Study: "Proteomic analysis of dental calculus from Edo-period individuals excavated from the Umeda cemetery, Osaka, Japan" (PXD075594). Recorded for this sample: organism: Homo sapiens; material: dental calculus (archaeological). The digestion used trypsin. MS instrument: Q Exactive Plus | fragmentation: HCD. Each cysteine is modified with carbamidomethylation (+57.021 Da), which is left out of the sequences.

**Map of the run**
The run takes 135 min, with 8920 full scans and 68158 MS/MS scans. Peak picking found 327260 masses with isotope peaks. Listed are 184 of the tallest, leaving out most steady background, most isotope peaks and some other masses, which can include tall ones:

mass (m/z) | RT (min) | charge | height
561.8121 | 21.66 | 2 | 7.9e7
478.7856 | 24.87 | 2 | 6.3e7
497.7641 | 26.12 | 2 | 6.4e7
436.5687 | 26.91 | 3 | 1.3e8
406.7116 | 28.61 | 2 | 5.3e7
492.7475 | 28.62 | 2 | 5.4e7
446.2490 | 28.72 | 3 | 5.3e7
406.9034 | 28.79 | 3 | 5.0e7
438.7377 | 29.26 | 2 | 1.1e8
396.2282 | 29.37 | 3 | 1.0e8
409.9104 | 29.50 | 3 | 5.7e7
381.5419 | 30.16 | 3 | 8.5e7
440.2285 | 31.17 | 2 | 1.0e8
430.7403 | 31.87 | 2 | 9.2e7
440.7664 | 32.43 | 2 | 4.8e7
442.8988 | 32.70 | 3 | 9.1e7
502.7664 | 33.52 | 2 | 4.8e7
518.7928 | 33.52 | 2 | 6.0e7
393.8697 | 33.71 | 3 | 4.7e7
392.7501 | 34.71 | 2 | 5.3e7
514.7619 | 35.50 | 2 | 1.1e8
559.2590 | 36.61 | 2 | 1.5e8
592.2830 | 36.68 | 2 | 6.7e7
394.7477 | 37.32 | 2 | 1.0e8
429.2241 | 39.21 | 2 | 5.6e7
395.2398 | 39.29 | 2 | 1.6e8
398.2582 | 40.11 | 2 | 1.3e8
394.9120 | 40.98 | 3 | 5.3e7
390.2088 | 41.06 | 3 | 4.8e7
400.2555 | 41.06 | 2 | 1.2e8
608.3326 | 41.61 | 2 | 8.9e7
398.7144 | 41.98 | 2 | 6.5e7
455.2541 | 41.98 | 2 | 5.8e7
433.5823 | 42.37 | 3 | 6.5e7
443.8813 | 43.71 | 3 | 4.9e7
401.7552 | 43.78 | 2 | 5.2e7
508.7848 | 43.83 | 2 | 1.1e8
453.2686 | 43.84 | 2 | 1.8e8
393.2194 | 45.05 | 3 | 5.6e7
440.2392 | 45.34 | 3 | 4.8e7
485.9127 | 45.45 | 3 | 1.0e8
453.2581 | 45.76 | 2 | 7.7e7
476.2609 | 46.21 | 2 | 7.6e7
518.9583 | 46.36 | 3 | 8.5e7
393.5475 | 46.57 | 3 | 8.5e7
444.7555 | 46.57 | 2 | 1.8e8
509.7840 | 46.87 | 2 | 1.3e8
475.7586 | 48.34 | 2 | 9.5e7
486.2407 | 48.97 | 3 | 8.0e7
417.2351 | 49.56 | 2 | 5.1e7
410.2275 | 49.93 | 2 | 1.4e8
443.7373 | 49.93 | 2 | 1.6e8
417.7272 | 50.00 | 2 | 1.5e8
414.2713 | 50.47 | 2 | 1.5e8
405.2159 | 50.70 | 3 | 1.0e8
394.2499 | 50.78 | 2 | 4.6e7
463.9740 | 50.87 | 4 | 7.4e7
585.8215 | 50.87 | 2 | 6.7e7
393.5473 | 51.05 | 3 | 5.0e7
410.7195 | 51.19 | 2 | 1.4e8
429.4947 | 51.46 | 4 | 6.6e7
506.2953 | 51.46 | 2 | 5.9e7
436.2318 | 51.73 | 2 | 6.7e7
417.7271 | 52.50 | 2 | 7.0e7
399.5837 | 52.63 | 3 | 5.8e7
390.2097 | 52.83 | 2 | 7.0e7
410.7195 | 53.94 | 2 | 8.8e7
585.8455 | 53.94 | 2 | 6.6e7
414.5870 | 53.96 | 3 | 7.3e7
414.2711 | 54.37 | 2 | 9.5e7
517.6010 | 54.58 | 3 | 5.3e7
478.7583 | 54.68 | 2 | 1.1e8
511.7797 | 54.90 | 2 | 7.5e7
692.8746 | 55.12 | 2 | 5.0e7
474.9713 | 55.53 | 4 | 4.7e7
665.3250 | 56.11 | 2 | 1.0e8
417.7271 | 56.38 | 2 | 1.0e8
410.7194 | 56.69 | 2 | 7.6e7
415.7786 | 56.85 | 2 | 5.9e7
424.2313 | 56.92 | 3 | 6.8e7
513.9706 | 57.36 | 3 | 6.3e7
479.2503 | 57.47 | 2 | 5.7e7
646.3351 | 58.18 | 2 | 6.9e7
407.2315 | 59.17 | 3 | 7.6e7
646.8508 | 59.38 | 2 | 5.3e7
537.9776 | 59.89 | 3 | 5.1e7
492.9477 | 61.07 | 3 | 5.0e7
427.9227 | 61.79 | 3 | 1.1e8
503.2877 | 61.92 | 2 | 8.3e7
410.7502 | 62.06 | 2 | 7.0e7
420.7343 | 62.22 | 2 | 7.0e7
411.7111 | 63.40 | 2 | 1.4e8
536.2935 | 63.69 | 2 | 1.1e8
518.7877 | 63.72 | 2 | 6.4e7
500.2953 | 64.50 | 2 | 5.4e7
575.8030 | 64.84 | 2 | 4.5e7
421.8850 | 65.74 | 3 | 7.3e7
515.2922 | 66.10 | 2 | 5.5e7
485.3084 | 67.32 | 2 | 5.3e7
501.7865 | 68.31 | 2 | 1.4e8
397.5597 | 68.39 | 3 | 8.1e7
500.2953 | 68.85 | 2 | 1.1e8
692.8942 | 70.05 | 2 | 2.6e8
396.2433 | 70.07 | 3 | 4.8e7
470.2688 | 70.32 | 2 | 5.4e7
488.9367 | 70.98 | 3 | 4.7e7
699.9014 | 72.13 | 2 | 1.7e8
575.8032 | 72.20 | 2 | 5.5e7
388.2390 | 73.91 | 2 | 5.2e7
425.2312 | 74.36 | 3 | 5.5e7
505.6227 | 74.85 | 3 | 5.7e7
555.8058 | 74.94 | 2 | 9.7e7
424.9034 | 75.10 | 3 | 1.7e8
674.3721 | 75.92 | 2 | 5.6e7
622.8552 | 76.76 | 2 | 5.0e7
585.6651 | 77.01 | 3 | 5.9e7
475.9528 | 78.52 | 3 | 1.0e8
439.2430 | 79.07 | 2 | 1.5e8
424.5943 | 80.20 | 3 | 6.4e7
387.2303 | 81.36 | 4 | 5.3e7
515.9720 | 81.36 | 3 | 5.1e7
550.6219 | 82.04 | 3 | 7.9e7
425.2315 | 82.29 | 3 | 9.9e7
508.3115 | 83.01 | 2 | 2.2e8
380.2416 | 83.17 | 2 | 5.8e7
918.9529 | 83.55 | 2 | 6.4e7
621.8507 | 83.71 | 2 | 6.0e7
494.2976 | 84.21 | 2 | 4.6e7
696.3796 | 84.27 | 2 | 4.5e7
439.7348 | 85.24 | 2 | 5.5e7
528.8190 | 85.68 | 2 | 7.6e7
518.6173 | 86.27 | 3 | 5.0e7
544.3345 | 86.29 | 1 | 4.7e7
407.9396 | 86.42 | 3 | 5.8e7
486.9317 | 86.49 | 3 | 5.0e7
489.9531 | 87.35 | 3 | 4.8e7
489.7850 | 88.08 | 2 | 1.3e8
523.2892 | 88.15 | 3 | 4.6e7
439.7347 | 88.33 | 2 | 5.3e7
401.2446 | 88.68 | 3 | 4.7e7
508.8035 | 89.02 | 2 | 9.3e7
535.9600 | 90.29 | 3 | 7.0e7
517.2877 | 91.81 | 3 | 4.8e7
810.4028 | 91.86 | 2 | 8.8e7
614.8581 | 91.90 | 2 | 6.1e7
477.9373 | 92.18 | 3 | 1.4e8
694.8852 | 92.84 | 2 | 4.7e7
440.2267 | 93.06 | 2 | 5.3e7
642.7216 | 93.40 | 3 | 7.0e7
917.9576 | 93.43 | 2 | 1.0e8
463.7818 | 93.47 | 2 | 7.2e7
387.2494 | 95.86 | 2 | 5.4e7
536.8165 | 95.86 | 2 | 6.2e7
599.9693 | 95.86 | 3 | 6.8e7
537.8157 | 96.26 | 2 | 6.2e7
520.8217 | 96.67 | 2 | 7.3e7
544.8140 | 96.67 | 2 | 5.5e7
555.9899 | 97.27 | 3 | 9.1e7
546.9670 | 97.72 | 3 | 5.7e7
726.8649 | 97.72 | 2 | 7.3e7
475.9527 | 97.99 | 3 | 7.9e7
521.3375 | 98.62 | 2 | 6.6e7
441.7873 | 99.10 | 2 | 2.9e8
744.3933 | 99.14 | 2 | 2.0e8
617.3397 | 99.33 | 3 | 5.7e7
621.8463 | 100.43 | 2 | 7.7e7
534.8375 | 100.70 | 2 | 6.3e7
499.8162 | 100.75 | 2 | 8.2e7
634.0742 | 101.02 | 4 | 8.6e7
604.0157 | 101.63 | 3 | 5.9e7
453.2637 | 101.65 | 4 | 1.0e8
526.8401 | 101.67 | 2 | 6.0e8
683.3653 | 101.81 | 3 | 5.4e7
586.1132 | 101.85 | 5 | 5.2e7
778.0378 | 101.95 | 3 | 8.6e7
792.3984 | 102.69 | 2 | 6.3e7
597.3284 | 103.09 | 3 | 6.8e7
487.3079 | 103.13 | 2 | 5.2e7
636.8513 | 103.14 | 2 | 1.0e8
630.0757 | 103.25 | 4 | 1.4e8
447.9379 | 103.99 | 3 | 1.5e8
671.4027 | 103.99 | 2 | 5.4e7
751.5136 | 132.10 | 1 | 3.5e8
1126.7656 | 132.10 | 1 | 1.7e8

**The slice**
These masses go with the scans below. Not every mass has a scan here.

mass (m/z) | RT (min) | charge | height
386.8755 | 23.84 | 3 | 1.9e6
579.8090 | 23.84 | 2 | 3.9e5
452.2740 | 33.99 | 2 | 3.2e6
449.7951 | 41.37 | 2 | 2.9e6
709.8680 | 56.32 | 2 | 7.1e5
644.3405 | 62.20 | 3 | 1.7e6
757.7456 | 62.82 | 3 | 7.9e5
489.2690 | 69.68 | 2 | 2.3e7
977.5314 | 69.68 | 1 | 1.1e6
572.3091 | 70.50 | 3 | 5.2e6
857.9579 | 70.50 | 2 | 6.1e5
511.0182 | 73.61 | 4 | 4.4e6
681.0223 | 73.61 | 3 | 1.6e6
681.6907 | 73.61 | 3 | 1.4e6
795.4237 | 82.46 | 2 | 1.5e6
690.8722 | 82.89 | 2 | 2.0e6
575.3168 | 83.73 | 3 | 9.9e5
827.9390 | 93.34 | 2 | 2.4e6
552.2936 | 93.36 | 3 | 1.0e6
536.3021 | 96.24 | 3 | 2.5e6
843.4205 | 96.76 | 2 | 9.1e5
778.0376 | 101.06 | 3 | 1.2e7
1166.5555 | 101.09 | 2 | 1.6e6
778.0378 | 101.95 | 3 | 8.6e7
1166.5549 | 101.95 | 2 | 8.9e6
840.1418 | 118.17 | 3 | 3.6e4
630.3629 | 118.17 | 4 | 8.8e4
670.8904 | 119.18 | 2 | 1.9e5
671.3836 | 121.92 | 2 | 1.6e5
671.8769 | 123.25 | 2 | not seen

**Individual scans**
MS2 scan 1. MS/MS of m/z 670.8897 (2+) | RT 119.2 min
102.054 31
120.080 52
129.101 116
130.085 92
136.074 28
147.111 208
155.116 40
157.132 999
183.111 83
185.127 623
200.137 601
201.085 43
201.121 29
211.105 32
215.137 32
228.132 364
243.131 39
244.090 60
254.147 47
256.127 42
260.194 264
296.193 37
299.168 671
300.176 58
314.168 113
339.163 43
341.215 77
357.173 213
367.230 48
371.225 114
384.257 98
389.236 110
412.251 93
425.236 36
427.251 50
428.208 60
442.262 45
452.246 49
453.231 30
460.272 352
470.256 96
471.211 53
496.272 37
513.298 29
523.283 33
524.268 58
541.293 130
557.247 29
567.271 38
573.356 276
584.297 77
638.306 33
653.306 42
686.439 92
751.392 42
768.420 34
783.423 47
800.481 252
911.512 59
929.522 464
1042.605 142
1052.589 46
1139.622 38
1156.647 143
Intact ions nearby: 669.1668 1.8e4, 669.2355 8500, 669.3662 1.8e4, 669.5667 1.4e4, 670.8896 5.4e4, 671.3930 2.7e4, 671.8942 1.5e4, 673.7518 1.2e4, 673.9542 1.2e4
Call: ALNIENIIAEIK [99%]
Explained peaks: E immonium (102.05), y1-H2O (129.10), y1-NH3 (130.09), y1 (147.11), a2 (157.13), b2 (185.13), internal LN-CO (200.14), internal AE (201.09), internal IE-CO (215.14), internal LN (228.13), internal IE (243.13), internal EN (244.09), y2 (260.19), b3 (299.17), internal IAE (314.17), internal NIE-H2O (339.16), internal LNI (341.22), internal NIE (357.17), y3-H2O (371.23), a4 (384.26), y3 (389.24), b4 (412.25), internal IIAE (427.25), y4-H2O (442.26), y4 (460.27), internal LNIE (470.26), y9-NH3++ (513.30), b5-H2O (523.28), b5-NH3 (524.27), b5 (541.29), y5 (573.36), b6-NH3 (638.31), y6 (686.44), b7-NH3 (751.39), b7 (768.42), y7 (800.48), y8-H2O (911.51), y8 (929.52), y9 (1042.61), y10-NH3 (1139.62), y10 (1156.65)

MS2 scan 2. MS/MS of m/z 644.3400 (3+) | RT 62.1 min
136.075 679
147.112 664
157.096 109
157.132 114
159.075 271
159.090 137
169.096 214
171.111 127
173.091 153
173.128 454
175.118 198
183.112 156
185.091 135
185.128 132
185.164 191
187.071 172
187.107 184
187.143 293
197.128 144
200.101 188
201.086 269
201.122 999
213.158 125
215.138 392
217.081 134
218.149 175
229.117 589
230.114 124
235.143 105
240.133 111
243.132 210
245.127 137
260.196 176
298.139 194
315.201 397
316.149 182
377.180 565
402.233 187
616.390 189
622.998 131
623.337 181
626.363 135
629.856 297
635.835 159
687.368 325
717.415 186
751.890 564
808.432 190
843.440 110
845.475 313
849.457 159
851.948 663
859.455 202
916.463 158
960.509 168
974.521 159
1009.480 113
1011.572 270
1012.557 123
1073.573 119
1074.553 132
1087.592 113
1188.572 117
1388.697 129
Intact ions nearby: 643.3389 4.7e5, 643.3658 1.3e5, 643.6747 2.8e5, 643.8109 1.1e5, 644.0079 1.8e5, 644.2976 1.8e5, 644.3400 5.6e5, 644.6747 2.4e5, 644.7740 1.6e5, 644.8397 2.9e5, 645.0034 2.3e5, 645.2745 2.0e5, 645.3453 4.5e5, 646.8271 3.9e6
Call: VESIEDTGSGVRVTVSPAK [99%]
Explained peaks: y1 (147.11), a2 (201.12), y2 (218.15), b2 (229.12), b3-H2O (298.14), y3 (315.20), b3 (316.15), y4 (402.23), y13++ (629.86), y14++ (687.37), y15++ (751.89), y16++ (808.43), y17-NH3++ (843.44), y17++ (851.95), y18++ (916.46)

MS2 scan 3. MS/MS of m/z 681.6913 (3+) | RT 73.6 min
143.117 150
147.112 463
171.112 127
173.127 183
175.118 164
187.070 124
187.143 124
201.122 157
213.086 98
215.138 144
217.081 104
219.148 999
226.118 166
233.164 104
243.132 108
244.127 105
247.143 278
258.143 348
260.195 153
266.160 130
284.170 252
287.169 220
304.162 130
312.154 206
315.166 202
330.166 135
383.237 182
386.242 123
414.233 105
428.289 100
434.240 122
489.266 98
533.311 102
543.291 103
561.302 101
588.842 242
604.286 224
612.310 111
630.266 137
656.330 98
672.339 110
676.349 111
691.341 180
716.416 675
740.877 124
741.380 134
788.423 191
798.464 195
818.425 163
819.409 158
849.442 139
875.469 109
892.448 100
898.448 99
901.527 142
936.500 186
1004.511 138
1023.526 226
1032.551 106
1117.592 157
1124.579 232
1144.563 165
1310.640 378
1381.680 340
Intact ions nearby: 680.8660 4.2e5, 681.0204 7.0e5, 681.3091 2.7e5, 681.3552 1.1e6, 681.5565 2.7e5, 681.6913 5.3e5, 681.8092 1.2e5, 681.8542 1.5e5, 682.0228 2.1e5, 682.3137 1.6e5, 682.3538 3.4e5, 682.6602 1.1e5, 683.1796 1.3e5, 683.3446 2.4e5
Call: VFGSGLVAGETSGYPHVVHK picked at isotope +2 [99%]
Explained peaks: internal GL-CO (143.12), y1 (147.11), internal GL (171.11), internal GE (187.07), a2 (219.15), b2 (247.14), internal SGL (258.14), y2-H2O (266.16), y2 (284.17), b3 (304.16), internal GSGL (315.17), y3 (383.24), b6-H2O (543.29), b6 (561.30), y13++ (691.34), y6 (716.42), y14++ (740.88), y14++ isotope (741.38), b9 (788.42), y8 (936.50), y9 (1023.53), y10 (1124.58), b13-H2O (1144.56), y12 (1310.64), y13 (1381.68)

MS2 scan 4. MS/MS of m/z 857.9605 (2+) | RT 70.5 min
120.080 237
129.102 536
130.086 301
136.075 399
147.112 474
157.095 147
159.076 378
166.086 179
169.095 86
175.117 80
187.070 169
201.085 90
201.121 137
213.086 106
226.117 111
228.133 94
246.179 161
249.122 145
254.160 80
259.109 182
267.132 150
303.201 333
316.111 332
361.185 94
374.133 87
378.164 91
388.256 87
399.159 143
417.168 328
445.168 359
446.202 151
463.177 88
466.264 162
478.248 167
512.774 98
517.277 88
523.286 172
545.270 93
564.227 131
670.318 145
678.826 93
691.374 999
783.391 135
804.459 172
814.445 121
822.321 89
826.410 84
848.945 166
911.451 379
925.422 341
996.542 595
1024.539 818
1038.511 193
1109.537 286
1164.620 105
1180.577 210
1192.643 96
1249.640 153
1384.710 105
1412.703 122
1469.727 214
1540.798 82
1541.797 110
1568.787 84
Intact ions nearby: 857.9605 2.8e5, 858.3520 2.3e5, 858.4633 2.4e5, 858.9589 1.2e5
Call: PRTGEEIQIPAGYGVK [99%]
Explained peaks: y1-H2O (129.10), y1-NH3 (130.09), Y immonium (136.08), y1 (147.11), internal GV (157.10), internal TG (159.08), internal PA (169.10), internal GE (187.07), internal PAG (226.12), y2 (246.18), b2 (254.16), y3 (303.20), internal GEE (316.11), internal PAGYG (446.20), y4 (466.26), b9++ (512.77), y5 (523.29), internal PAGYGV (545.27), b6 (670.32), y7 (691.37), b7 (783.39), y8 (804.46), precursor-H2O++ (848.95), b8 (911.45), a9 (996.54), b9 (1024.54), b11 (1192.64), b12 (1249.64), a13 (1384.71), b13 (1412.70), b14 (1469.73), a15 (1540.80), a15 isotope (1541.80), b15 (1568.79)

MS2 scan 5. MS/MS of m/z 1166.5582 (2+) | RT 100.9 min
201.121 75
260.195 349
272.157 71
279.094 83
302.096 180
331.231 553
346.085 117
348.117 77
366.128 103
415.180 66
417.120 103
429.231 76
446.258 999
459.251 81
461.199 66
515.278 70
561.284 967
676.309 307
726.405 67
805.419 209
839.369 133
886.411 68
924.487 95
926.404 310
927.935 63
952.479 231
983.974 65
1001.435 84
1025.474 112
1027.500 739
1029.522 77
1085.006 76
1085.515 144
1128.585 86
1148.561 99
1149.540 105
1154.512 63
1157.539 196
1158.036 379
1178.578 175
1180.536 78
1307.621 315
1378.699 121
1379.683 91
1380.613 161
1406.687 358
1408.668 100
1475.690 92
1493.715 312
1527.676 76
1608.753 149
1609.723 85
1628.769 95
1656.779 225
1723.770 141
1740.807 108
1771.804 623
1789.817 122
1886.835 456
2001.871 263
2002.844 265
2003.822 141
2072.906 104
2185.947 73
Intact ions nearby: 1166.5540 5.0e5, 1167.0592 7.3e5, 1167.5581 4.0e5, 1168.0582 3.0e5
Call: YDSILGRFPEEVSYDDDAIK [99%]
Explained peaks: internal SI (201.12), y2 (260.20), b2 (279.09), internal DDA (302.10), y3 (331.23), internal DDD (346.09), b3-H2O (348.12), b3 (366.13), internal DDAI (415.18), internal DDDA (417.12), y4-NH3 (429.23), y4 (446.26), b4-H2O (461.20), y5 (561.28), y6 (676.31), b7 (805.42), y7 (839.37), b15++ (886.41), a8 (924.49), y8 (926.40), b8 (952.48), y17++ (983.97), b17++ (1001.44), y9 (1025.47), y18++ (1027.50), y19++ (1085.01), y19++ isotope (1085.52), y10 (1154.51), precursor-H2O++ (1157.54), precursor-NH3++ (1158.04), b10 (1178.58), b11 (1307.62), a12 (1378.70), y12 (1380.61), b12 (1406.69), b13-H2O (1475.69), b13 (1493.72), y13 (1527.68), b14 (1656.78), y15-NH3 (1723.77), y15 (1740.81), b15 (1771.80), b16 (1886.84), b17 (2001.87), b18 (2072.91)

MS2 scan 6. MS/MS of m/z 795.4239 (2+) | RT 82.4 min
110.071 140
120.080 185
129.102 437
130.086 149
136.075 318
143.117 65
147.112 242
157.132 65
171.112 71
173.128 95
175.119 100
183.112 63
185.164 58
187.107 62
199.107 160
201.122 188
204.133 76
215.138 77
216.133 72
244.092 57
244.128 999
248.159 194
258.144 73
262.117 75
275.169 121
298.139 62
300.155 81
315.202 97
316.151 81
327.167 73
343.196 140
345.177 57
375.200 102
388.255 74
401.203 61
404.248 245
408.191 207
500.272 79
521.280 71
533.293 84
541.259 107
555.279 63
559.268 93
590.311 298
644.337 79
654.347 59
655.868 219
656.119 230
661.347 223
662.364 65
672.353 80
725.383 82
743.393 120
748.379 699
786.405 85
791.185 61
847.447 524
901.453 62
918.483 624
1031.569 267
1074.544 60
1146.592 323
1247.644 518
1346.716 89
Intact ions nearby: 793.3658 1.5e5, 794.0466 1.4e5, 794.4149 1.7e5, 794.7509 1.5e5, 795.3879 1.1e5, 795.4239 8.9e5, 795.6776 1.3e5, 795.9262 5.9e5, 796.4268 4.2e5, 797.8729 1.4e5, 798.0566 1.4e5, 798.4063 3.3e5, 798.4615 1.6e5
Call: SGVVTDLAVSAGEGVTK [99%]
Explained peaks: y1-H2O (129.10), y1-NH3 (130.09), internal AV-CO (143.12), y1 (147.11), internal AV (171.11), internal VT-CO (173.13), internal VT-H2O (183.11), internal VS (187.11), internal VT (201.12), a3 (216.13), internal GEG (244.09), b3 (244.13), y2 (248.16), internal AVS (258.14), internal VTD-H2O (298.14), internal DLA (300.16), a4 (315.20), internal VTD (316.15), b4 (343.20), internal TDLA (401.20), y4 (404.25), y5 (533.29), b6-H2O (541.26), b6 (559.27), y6 (590.31), b7-H2O (654.35), y7 (661.35), b7 (672.35), b8-H2O (725.38), b8 (743.39), y8 (748.38), y9 (847.45), y10-NH3 (901.45), y10 (918.48), y11 (1031.57), y12 (1146.59), y13 (1247.64), y14 (1346.72)

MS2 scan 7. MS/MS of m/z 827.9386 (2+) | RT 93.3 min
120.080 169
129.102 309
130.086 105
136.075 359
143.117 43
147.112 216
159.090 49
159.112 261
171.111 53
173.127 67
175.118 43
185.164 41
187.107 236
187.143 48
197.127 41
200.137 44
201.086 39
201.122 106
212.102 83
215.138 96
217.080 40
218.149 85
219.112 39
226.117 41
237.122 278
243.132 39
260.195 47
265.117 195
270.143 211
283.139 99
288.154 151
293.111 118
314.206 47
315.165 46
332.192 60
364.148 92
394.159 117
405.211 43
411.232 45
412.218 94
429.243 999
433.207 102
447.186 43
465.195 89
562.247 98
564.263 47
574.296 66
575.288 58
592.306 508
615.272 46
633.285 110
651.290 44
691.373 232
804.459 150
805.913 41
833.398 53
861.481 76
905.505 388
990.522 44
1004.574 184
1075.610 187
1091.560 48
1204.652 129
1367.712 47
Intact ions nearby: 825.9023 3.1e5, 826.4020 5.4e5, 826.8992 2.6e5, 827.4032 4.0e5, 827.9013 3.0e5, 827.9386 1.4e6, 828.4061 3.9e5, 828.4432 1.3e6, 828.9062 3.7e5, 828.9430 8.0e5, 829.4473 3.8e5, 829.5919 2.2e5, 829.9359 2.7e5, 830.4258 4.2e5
Call: SVTYEAVTLVYPNAK [99%]
Explained peaks: y1-H2O (129.10), y1-NH3 (130.09), Y immonium (136.08), internal AV-CO (143.12), y1 (147.11), a2 (159.11), internal AV (171.11), b2 (187.11), internal TL-CO (187.14), internal TL-H2O (197.13), y2-H2O (200.14), internal EA (201.09), y2-NH3 (201.12), internal PN (212.10), internal TL (215.14), y2 (218.15), internal TY-CO (237.12), internal TY (265.12), b3-H2O (270.14), internal PNA (283.14), b3 (288.15), internal YE (293.11), internal VTL (314.21), y3-NH3 (315.17), y3 (332.19), internal YEA (364.15), internal TYE (394.16), y4-H2O (411.23), y4-NH3 (412.22), y4 (429.24), b4-H2O (433.21), internal TYEA (465.20), b5-H2O (562.25), y5 (592.31), b6-H2O (633.29), b6 (651.29), y6 (691.37), y7 (804.46), b8-H2O (833.40), y8 (905.51), y9 (1004.57), y10 (1075.61), y11 (1204.65), y12 (1367.71)

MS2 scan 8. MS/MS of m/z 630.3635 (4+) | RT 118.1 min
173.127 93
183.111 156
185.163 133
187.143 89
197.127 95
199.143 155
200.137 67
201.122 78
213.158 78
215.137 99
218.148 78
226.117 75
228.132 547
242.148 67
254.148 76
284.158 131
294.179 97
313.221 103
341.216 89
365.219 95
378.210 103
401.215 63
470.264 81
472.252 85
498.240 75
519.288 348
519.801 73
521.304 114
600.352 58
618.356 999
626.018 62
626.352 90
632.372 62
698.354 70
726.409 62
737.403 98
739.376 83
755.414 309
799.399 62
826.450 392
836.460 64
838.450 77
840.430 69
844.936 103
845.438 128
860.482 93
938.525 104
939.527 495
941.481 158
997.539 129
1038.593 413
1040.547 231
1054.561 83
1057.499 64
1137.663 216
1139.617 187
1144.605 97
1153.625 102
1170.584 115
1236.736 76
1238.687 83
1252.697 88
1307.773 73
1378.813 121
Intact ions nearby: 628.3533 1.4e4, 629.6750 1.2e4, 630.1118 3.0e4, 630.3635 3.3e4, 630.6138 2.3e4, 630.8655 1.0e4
Call: AGVLTSLGFGHVAAVVVLAHPGVFAK picked at isotope +1 [99%]
Explained peaks: y3++ (183.11), internal VL-CO (185.16), internal LT-CO (187.14), internal LT-H2O (197.13), internal VV (199.14), a3 (200.14), y2-NH3 (201.12), internal VL (213.16), internal LT (215.14), y2 (218.15), b3 (228.13), internal VAA (242.15), internal PGV (254.15), a4 (313.22), b4 (341.22), y3 (365.22), y7++ (378.21), internal PGVF (401.22), internal PGVFA (472.25), y10++ (519.80), y5 (521.30), y6 (618.36), y19+++ (626.02), y19+++ isotope (626.35), y22+++ (726.41), y7 (755.41), y8 (826.45), y19++ (938.53), y9 (939.53), y10 (1038.59), b11 (1040.55), y11 (1137.66), b12 (1139.62), y12 (1236.74), y13 (1307.77), y14 (1378.81)

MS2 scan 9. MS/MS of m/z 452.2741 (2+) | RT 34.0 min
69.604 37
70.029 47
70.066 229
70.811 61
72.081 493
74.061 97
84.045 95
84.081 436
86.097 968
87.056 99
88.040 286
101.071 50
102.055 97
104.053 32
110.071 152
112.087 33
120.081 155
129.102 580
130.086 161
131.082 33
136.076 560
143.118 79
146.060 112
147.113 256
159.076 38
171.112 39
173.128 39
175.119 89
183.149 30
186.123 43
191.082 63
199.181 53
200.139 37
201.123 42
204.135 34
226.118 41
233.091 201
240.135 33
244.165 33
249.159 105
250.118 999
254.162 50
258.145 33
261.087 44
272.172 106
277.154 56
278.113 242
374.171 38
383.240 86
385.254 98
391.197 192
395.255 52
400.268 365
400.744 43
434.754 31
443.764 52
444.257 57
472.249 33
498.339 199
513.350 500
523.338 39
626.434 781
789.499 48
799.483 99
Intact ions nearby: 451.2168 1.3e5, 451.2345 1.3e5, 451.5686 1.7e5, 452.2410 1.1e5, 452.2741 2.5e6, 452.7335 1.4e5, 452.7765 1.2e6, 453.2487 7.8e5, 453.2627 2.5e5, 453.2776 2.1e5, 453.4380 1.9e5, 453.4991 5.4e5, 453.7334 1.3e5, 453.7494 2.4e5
Call: NYLLPRK [65%] or NYLIPRK [25%]
Explained peaks, assuming the first: P immonium (70.07), K-NH3 immonium (84.08), L/I immonium (86.10), a1 (87.06), R-NH3 immonium (112.09), y1-H2O (129.10), y1-NH3 (130.09), Y immonium (136.08), y1 (147.11), internal YL-CO (249.16), a2 (250.12), internal PR (254.16), b2-NH3 (261.09), internal YL (277.15), b2 (278.11), b3-NH3 (374.17), y3-NH3 (383.24), b3 (391.20), y6++ (395.26), y3 (400.27), precursor-NH3++ (443.76), y4 (513.35), y5 (626.43), y6 (789.50)

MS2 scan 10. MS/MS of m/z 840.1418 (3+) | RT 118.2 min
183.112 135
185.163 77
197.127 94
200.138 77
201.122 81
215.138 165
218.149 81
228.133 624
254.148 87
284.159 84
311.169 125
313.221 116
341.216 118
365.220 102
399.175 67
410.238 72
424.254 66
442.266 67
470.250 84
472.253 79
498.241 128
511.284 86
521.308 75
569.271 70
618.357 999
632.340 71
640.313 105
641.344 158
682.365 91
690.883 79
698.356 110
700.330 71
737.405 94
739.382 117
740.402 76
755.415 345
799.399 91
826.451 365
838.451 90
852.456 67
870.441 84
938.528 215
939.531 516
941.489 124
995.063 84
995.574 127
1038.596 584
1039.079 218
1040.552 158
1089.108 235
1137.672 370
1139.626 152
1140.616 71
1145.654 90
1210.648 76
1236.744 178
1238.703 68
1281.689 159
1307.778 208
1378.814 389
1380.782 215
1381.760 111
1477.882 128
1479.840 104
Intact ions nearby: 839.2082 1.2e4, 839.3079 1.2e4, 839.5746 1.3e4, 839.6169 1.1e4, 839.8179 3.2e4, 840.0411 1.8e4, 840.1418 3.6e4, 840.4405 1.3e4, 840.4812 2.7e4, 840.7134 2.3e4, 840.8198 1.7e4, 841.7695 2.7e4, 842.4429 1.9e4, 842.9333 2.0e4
Call: AGVLTSLGFGHVAAVVVLAHPGVFAK picked at isotope +1 [90%]
Explained peaks: y3++ (183.11), internal LT-H2O (197.13), a3 (200.14), y2-NH3 (201.12), internal LT (215.14), y2 (218.15), b3 (228.13), internal PGV (254.15), a4 (313.22), b4 (341.22), y3 (365.22), internal GFGH (399.18), b5-H2O (424.25), b5 (442.27), internal PGVFA (472.25), b6-H2O (511.28), y5 (521.31), y6 (618.36), b14-H2O++ (632.34), b14++ (641.34), b15++ (690.88), y7 (755.42), y8 (826.45), y19++ (938.53), y9 (939.53), y20++ (995.06), y10 (1038.60), b11 (1040.55), y22++ (1089.11), y11 (1137.67), b12 (1139.63), y23++ (1145.65), b13 (1210.65), y12 (1236.74), b14 (1281.69), y13 (1307.78), y14 (1378.81), y15 (1477.88), b16 (1479.84)

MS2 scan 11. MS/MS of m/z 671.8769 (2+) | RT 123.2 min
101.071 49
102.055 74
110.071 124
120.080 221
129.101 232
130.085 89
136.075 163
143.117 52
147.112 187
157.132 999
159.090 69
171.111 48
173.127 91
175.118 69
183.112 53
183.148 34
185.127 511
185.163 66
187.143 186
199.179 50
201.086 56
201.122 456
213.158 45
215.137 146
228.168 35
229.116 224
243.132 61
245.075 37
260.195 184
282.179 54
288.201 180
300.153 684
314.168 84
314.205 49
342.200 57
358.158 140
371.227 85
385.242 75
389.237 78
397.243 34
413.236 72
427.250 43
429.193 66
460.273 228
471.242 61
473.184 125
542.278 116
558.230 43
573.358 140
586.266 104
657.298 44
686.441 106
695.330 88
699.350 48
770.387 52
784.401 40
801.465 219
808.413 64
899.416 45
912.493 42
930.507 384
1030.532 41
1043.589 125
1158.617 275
Relative to scan 1, the neutral mass is about 1.97 Da heavier. Shared peaks include scan 1's b2, y1, y2, y3, y4, y5 and y6. Shifted by that mass: scan 1's b7 to 770.39, y10 to 1158.62.
Call: ALN(+0.98)IEN(+0.98)IIAEIK [99%]
Explained peaks: E immonium (102.06), y1-H2O (129.10), y1-NH3 (130.09), y1 (147.11), a2 (157.13), b2 (185.13), internal AE (201.09), internal LN(+0.98)-CO (201.12), internal IE-CO (215.14), internal LN(+0.98) (229.12), internal IE (243.13), internal EN(+0.98) (245.08), y2 (260.20), b3 (300.15), internal IAE (314.17), internal LN(+0.98)I (342.20), internal N(+0.98)IE (358.16), y3-H2O (371.23), a4 (385.24), y3 (389.24), b4 (413.24), internal IIAE (427.25), y4 (460.27), internal LN(+0.98)IE (471.24), internal N(+0.98)IEN(+0.98) (473.18), b5 (542.28), y5 (573.36), b6 (657.30), y6 (686.44), b7 (770.39), y7 (801.47), y8-H2O (912.49), y8 (930.51), y9 (1043.59), y10 (1158.62)

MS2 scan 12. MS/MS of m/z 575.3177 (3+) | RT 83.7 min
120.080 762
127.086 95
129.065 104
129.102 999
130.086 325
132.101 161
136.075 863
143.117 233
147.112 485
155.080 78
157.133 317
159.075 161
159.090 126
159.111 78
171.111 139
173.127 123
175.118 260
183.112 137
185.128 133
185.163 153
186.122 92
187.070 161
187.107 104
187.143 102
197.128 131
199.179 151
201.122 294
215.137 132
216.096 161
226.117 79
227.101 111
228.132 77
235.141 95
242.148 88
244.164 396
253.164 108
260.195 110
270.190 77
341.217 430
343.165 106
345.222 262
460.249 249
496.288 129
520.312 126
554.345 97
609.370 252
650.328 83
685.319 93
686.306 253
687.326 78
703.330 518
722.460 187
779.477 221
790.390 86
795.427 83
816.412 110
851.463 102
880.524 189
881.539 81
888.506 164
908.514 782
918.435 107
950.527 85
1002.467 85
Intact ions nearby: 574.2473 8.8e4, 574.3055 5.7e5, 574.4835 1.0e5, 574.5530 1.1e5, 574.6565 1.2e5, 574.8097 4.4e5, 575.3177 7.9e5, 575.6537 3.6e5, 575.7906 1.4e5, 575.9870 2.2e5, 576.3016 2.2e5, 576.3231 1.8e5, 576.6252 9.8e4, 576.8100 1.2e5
Call: LRPELLGEIQDDVAR [99%]
Explained peaks: b2-NH3++ (127.09), y1 (175.12), b2-NH3 (253.16), b2 (270.19), y6-H2O++ (343.17), y3 (345.22), y4 (460.25), b4 (496.29), b5 (609.37), y6-H2O (685.32), y6-NH3 (686.31), y6 (703.33), b6 (722.46), b7 (779.48), y7 (816.41), a8 (880.52), b8 (908.51), y9 (1002.47)

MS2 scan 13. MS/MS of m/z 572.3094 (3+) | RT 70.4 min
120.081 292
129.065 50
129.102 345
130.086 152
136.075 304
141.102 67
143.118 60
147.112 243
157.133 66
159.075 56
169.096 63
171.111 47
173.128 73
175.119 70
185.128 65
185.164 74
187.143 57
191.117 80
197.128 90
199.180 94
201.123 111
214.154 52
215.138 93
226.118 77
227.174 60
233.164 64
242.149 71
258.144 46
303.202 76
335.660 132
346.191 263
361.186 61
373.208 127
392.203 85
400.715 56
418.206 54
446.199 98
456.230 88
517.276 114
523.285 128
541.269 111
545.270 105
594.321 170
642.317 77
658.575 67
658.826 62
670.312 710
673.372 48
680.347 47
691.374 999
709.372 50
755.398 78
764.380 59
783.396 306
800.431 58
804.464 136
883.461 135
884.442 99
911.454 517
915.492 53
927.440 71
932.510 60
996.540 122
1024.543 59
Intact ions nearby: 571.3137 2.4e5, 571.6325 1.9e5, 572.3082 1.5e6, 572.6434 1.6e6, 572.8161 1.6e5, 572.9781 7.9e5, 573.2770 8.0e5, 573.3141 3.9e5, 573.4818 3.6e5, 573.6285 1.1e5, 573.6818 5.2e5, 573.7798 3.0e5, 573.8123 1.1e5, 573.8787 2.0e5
Same neutral mass as scan 4, at another charge and at about the same time. Recurring here: that scan's b7, b8, b9, y1, y3, y5, y7 and y8.
Call: PRTGEEIQIPAGYGVK [99%]
Explained peaks: internal AG (129.07), y1-H2O (129.10), y1-NH3 (130.09), Y immonium (136.08), internal PA-CO (141.10), y1 (147.11), internal TG (159.08), internal PA (169.10), internal IQ-CO (214.15), internal PAG (226.12), internal IQ (242.15), y3 (303.20), b6++ (335.66), y7++ (346.19), b7++ (392.20), internal PAGYG (446.20), b8++ (456.23), y5 (523.29), b5 (541.27), internal PAGYGV (545.27), y6 (594.32), a6 (642.32), b6 (670.31), y7 (691.37), a7 (755.40), b7 (783.40), y15-H2O++ (800.43), y8 (804.46), a8 (883.46), b8 (911.45), y9-NH3 (915.49), y9 (932.51), a9 (996.54), b9 (1024.54)

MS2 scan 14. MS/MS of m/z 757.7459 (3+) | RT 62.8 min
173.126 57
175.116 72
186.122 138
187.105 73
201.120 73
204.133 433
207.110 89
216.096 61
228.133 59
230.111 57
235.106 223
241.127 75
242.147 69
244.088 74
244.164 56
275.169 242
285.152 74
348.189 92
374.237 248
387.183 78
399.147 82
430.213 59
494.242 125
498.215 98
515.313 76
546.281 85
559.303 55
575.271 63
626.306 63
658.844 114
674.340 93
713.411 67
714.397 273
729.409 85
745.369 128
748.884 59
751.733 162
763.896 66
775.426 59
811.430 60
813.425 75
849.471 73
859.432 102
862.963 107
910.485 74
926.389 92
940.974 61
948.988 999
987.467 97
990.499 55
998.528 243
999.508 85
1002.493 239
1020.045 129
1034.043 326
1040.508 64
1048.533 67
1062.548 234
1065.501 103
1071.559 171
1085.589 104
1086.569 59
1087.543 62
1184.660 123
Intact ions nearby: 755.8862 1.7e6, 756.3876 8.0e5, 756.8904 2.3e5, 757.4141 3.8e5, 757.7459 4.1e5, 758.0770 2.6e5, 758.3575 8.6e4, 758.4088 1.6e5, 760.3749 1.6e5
Call: TRSTEVANQVVANRVVGDVAGK picked at isotope +1 [99%]
Explained peaks: y2-H2O (186.12), y2-NH3 (187.11), y2 (204.13), internal QV (228.13), b2-NH3 (241.13), y3 (275.17), internal VAN (285.15), y4 (374.24), b8++ (430.21), b9++ (494.24), y6 (546.28), b5 (575.27), b6 (674.34), b7 (745.37), precursor-NH3+++ (751.73), b14++ (763.90), b15++ (813.43), b8 (859.43), b16++ (862.96), b18++ (948.99), b9 (987.47), b19++ (998.53), b20++ (1034.04), b21++ (1062.55), y11 (1085.59), y12 (1184.66)

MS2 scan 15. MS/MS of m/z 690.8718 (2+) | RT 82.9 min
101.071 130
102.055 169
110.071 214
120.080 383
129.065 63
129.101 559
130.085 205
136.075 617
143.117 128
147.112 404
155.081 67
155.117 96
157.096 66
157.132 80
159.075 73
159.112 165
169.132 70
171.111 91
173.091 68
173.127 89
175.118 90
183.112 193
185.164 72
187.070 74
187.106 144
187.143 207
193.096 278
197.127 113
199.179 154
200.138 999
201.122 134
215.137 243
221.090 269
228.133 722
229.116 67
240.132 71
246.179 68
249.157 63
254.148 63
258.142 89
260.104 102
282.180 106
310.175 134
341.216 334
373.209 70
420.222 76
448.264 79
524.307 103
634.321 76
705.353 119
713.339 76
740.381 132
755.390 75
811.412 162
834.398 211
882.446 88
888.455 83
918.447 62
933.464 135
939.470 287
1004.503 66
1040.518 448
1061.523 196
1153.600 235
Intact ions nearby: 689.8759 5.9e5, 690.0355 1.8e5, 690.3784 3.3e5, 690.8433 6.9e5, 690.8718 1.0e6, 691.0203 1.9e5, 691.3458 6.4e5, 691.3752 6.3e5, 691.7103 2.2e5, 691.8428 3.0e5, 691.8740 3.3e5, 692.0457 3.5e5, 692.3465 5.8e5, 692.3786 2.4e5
Call: NLLTGAASETIYK [99%]
Explained peaks: internal GA-CO (101.07), E immonium (102.06), internal GA (129.07), y1-H2O (129.10), y1-NH3 (130.09), Y immonium (136.08), y1 (147.11), internal TG (159.08), internal LT-CO (187.14), internal LT-H2O (197.13), a2 (200.14), internal LT (215.14), b2 (228.13), y2 (310.18), b3 (341.22), y4 (524.31), y6 (740.38), y7 (811.41), y8 (882.45), y9 (939.47), y10 (1040.52), y11 (1153.60)
Looks chimeric with: GYVGAVEAADAMVK (2+, m/z 690.84): b2 (221.09), y2 (246.18), y6 (634.32), y7 (705.35), y8 (834.40), y9 (933.46), y10 (1004.50), y11 (1061.52)

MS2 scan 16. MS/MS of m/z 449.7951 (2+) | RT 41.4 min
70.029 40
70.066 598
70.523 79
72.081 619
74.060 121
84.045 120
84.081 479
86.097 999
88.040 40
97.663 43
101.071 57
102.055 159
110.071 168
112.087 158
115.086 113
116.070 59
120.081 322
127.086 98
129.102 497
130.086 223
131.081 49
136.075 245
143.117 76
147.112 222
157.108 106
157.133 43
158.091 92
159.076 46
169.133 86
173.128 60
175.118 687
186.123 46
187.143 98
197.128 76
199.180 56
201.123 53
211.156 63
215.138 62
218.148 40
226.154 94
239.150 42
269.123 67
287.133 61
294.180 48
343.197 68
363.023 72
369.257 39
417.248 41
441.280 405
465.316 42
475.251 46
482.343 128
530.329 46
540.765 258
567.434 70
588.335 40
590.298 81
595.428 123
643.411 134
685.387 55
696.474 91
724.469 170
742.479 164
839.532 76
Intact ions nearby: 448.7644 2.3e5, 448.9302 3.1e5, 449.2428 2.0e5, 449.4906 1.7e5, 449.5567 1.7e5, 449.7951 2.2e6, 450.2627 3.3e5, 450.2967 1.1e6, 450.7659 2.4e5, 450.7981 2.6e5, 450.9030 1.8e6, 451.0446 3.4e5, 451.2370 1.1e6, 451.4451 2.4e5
Call: RVLIIER [90%]
Explained peaks: V immonium (72.08), E-H2O immonium (84.05), L/I immonium (86.10), E immonium (102.06), R-NH3 immonium (112.09), y1-H2O (157.11), y1-NH3 (158.09), y1 (175.12), b2-NH3 (239.15), y2-NH3 (287.13), b3 (369.26), y3 (417.25), precursor-NH3++ (441.28), b4-NH3 (465.32), b4 (482.34), y4 (530.33), a5 (567.43), b5 (595.43), y5 (643.41), a6 (696.47), b6 (724.47), y6 (742.48)

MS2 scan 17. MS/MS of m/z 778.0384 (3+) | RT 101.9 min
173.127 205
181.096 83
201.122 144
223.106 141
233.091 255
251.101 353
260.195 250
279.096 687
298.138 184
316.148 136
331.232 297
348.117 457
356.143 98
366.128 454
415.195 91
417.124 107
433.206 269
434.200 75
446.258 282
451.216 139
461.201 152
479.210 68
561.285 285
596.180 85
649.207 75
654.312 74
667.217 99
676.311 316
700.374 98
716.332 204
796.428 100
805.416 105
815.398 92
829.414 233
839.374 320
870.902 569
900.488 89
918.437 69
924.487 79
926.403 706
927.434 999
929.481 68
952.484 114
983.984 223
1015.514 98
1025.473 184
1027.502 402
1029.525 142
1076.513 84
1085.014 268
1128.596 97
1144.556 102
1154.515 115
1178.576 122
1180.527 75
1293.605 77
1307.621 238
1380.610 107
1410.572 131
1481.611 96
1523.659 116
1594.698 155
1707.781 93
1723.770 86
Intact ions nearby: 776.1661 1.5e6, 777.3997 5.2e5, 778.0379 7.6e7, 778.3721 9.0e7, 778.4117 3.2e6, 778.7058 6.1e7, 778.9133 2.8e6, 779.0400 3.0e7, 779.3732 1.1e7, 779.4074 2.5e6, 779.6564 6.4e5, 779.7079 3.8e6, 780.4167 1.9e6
Same neutral mass as scan 5, at another charge. The peaks in common include that scan's y7, y8, y9, y10, y12, y17++, y18++ and y19++.
Call: YDSILGRFPEEVSYDDDAIK [99%]
Explained peaks: internal SI-CO (173.13), internal SI (201.12), a2 (251.10), y2 (260.20), b2 (279.10), internal DSI-H2O (298.14), internal DSI (316.15), y3 (331.23), b3-H2O (348.12), internal PEE (356.14), b3 (366.13), internal DDDA (417.12), y4 (446.26), a4 (451.22), b4-H2O (461.20), b4 (479.21), y5 (561.29), b11++ (654.31), y6 (676.31), b7 (805.42), y7 (839.37), y15++ (870.90), y16-H2O++ (918.44), a8 (924.49), y8 (926.40), b8 (952.48), y17++ (983.98), y9 (1025.47), y18++ (1027.50), y19++ (1085.01), y10 (1154.52), b10 (1178.58), b11 (1307.62), y12 (1380.61), y15-NH3 (1723.77)

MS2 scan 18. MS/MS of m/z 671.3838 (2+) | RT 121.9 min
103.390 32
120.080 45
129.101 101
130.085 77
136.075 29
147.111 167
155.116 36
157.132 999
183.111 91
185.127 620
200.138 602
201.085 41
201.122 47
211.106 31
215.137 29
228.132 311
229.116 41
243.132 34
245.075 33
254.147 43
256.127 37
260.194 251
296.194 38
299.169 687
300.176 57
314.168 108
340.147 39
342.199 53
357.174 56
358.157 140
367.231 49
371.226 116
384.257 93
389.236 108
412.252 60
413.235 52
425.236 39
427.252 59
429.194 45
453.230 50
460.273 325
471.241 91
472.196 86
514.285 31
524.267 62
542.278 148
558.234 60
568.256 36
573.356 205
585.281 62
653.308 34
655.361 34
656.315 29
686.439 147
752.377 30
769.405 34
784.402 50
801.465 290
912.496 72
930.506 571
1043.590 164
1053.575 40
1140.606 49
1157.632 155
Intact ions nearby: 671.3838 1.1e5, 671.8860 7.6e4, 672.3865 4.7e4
Compared with scan 11, this peptide measures about 0.99 Da lighter. The peaks in common include that scan's y2, y3, y4, y5, y6, y7, y8 and y9. Shifted by that mass: scan 11's b3 to 299.17, b4 to 412.25, b6 to 656.32, b7 to 769.41, y10 to 1157.63.
Call: ALNIEN(+0.98)IIAEIK [99%]
Explained peaks: y1-H2O (129.10), y1-NH3 (130.09), y1 (147.11), a2 (157.13), b2 (185.13), internal LN-CO (200.14), internal AE (201.09), internal N(+0.98)I-CO (201.12), internal IE-CO (215.14), internal LN (228.13), internal N(+0.98)I (229.12), internal IE (243.13), internal EN(+0.98) (245.08), y2 (260.19), b3 (299.17), internal IAE (314.17), internal IEN(+0.98)-H2O (340.15), internal N(+0.98)II (342.20), internal NIE (357.17), internal IEN(+0.98) (358.16), y3-H2O (371.23), a4 (384.26), y3 (389.24), b4 (412.25), internal N(+0.98)IIA (413.24), internal IIAE (427.25), y4 (460.27), internal IEN(+0.98)I (471.24), internal NIEN(+0.98) (472.20), b5-NH3 (524.27), y5 (573.36), b6 (656.32), y6 (686.44), b7-NH3 (752.38), b7 (769.41), y7 (801.47), y8-H2O (912.50), y8 (930.51), y9 (1043.59), y10-NH3 (1140.61), y10 (1157.63)

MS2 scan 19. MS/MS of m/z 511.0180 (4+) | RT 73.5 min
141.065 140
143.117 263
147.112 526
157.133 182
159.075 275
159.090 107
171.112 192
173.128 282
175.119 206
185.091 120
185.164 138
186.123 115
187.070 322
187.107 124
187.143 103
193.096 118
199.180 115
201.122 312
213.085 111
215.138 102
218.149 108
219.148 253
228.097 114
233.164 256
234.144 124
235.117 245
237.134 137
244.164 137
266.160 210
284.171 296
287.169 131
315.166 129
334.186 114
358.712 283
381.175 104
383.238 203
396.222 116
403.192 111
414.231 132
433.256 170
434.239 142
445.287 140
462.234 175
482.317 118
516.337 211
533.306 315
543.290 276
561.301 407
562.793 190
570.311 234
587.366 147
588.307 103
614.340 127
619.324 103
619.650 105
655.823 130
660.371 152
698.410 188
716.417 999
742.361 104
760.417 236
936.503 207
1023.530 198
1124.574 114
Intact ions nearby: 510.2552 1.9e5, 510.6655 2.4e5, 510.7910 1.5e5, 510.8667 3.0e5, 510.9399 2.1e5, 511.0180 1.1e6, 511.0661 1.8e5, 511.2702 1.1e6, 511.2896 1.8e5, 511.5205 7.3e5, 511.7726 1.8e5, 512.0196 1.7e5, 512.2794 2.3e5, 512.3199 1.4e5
Call: VFGSGLVAGETSGYPHVVHK [99%]
Explained peaks: y1 (147.11), a2 (219.15), y2-H2O (266.16), y2 (284.17), internal GSGL (315.17), internal PHV (334.19), y6++ (358.71), y3 (383.24), internal PHVV (433.26), a6 (533.31), b6-H2O (543.29), b6 (561.30), y10++ (562.79), internal PHVVH (570.31), y12++ (655.82), b7 (660.37), y6 (716.42), y8 (936.50), y9 (1023.53), y10 (1124.57)

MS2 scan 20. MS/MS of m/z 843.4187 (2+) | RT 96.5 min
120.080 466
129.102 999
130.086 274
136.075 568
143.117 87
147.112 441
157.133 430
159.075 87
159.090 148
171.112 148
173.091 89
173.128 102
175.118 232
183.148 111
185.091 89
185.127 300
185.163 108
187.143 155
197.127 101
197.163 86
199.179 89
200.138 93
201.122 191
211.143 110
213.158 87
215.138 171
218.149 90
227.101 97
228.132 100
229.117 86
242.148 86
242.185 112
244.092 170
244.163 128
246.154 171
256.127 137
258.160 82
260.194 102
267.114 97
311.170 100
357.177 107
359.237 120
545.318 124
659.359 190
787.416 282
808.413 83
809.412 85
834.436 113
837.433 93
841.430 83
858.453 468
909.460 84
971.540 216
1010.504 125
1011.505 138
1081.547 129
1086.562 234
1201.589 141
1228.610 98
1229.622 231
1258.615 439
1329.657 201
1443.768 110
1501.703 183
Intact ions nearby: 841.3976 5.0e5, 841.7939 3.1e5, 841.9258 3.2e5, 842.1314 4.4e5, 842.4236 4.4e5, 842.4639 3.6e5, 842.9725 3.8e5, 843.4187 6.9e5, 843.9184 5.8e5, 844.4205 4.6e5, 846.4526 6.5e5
Call: ALGDAGDDLAQNWIAR [99%]
Explained peaks: a2 (157.13), W immonium (159.09), y1 (175.12), b2 (185.13), b3 (242.15), internal GDA (244.09), y2 (246.15), b4 (357.18), y3 (359.24), y4 (545.32), y5 (659.36), y6 (787.42), y7-NH3 (841.43), y7 (858.45), y8 (971.54), y9 (1086.56), y10 (1201.59), y11 (1258.62), y12 (1329.66), y14 (1501.70)

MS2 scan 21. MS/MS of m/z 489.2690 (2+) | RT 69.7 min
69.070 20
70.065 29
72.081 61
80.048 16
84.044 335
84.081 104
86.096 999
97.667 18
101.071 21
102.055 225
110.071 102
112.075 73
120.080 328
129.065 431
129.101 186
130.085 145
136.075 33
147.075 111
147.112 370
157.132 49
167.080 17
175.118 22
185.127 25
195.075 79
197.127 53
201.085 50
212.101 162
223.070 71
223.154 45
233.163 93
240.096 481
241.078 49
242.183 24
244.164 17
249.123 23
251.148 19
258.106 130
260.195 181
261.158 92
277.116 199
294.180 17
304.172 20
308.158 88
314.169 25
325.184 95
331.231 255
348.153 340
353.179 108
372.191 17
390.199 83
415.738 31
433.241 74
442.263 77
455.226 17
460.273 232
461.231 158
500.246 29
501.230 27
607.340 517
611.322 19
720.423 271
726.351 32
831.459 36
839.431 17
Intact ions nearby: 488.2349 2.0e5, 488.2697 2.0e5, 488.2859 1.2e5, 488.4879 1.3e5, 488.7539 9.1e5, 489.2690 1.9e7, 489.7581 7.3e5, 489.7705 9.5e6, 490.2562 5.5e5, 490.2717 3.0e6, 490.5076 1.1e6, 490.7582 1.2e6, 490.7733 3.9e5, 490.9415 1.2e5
Call: EQIFEAIK [95%]
Explained peaks: E-H2O immonium (84.04), K-NH3 immonium (84.08), L/I immonium (86.10), Q immonium (101.07), a1 (102.06), F immonium (120.08), y1-H2O (129.10), y1-NH3 (130.09), y1 (147.11), internal AI-CO (157.13), internal AI (185.13), internal EA (201.09), internal IF-CO (233.16), b2-H2O (240.10), b2-NH3 (241.08), y2-H2O (242.18), internal FE-CO (249.12), b2 (258.11), y2 (260.20), internal IF (261.16), internal FE (277.12), y5++ (304.17), internal EAI (314.17), y3 (331.23), internal FEA (348.15), b3-H2O (353.18), internal IFE-H2O (372.19), internal IFE (390.20), y7-H2O++ (415.74), y4-H2O (442.26), y4 (460.27), b4-H2O (500.25), b4-NH3 (501.23), y5 (607.34), y6 (720.42), y7-NH3 (831.46)

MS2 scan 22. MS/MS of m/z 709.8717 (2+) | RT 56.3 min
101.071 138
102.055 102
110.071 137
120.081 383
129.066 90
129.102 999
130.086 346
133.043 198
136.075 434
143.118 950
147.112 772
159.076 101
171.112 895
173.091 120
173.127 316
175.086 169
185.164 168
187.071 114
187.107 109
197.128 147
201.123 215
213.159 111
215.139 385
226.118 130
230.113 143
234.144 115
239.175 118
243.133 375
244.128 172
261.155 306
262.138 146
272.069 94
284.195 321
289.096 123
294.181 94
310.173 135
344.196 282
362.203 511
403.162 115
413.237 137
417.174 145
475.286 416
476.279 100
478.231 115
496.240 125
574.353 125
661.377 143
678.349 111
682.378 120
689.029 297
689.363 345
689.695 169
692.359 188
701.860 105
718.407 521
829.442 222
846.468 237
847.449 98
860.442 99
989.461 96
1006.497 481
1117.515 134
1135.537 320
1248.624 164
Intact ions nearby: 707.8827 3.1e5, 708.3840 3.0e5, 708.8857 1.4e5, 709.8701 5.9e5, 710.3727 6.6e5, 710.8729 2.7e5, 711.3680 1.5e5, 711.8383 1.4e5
Call: AVLECQGSVLTNK [99%]
Explained peaks: Q immonium (101.07), E immonium (102.06), y1-H2O (129.10), y1-NH3 (130.09), C(cam) immonium (133.04), a2 (143.12), y1 (147.11), b2 (171.11), internal VL-CO (185.16), internal SV (187.11), internal LT-H2O (197.13), internal VL (213.16), internal LT (215.14), internal LE (243.13), y2-NH3 (244.13), y2 (261.16), b3 (284.20), internal CQ (289.10), y3-H2O (344.20), y3 (362.20), internal LEC (403.16), b4 (413.24), y4 (475.29), y5 (574.35), y7 (718.41), y8-NH3 (829.44), y8 (846.47), y9-NH3 (989.46), y9 (1006.50), y10 (1135.54), y11 (1248.62)

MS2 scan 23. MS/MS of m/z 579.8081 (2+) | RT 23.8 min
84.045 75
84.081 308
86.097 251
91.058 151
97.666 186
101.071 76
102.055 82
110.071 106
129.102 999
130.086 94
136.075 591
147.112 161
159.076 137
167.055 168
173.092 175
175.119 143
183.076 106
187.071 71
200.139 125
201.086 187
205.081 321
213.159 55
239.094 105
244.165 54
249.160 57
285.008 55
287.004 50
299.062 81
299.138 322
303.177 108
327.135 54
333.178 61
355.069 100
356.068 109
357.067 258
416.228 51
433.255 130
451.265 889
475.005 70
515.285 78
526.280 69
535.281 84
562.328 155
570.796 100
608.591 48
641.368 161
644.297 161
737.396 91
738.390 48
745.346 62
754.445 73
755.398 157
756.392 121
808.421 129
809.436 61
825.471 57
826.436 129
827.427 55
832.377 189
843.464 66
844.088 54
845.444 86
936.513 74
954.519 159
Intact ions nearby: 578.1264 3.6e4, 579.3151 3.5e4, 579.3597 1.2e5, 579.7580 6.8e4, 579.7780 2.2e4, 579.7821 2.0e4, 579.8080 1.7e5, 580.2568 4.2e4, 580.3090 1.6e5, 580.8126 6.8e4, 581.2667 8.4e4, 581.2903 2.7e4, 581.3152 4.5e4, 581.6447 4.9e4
Call: EAIGRVEAKN(+0.98)A [99%]
Explained peaks: E-H2O immonium (84.05), K-NH3 immonium (84.08), L/I immonium (86.10), a1 (102.06), a2 (173.09), b2-H2O (183.08), y2-H2O (187.07), b2 (201.09), y2 (205.08), y3 (333.18), y10++ (515.29), b10-H2O++ (526.28), b10++ (535.28), precursor-H2O++ (570.80), b7-H2O (737.40), b7 (755.40), b8-H2O (808.42), b8 (826.44), y8-H2O (827.43), y8 (845.44), b9-H2O (936.51), b9 (954.52)

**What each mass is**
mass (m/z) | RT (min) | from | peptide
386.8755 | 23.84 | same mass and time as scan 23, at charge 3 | EAIGRVEAKN(+0.98)A
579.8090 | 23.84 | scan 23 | EAIGRVEAKN(+0.98)A
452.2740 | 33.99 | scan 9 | NYLLPRK (I or L uncertain)
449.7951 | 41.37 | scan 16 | RVLIIER
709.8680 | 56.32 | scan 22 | AVLECQGSVLTNK
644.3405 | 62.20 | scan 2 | VESIEDTGSGVRVTVSPAK
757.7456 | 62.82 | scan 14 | TRSTEVANQVVANRVVGDVAGK picked at isotope +1
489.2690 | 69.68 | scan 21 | EQIFEAIK
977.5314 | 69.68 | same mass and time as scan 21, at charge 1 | EQIFEAIK
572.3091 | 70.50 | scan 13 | PRTGEEIQIPAGYGVK
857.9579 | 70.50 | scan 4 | PRTGEEIQIPAGYGVK
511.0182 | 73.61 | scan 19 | VFGSGLVAGETSGYPHVVHK
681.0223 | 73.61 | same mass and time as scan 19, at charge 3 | VFGSGLVAGETSGYPHVVHK
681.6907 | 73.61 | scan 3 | VFGSGLVAGETSGYPHVVHK picked at isotope +2
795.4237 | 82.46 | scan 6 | SGVVTDLAVSAGEGVTK
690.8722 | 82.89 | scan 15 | NLLTGAASETIYK
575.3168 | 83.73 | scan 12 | LRPELLGEIQDDVAR
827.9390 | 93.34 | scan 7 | SVTYEAVTLVYPNAK
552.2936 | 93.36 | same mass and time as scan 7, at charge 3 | SVTYEAVTLVYPNAK
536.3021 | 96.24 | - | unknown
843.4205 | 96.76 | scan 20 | ALGDAGDDLAQNWIAR
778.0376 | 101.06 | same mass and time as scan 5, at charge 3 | YDSILGRFPEEVSYDDDAIK
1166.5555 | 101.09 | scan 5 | YDSILGRFPEEVSYDDDAIK
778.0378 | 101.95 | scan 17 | YDSILGRFPEEVSYDDDAIK
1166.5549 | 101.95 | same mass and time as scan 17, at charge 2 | YDSILGRFPEEVSYDDDAIK
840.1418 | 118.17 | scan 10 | AGVLTSLGFGHVAAVVVLAHPGVFAK picked at isotope +1
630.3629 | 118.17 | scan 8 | AGVLTSLGFGHVAAVVVLAHPGVFAK picked at isotope +1
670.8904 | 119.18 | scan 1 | ALNIENIIAEIK
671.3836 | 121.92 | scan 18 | ALNIEN(+0.98)IIAEIK
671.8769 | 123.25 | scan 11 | ALN(+0.98)IEN(+0.98)IIAEIK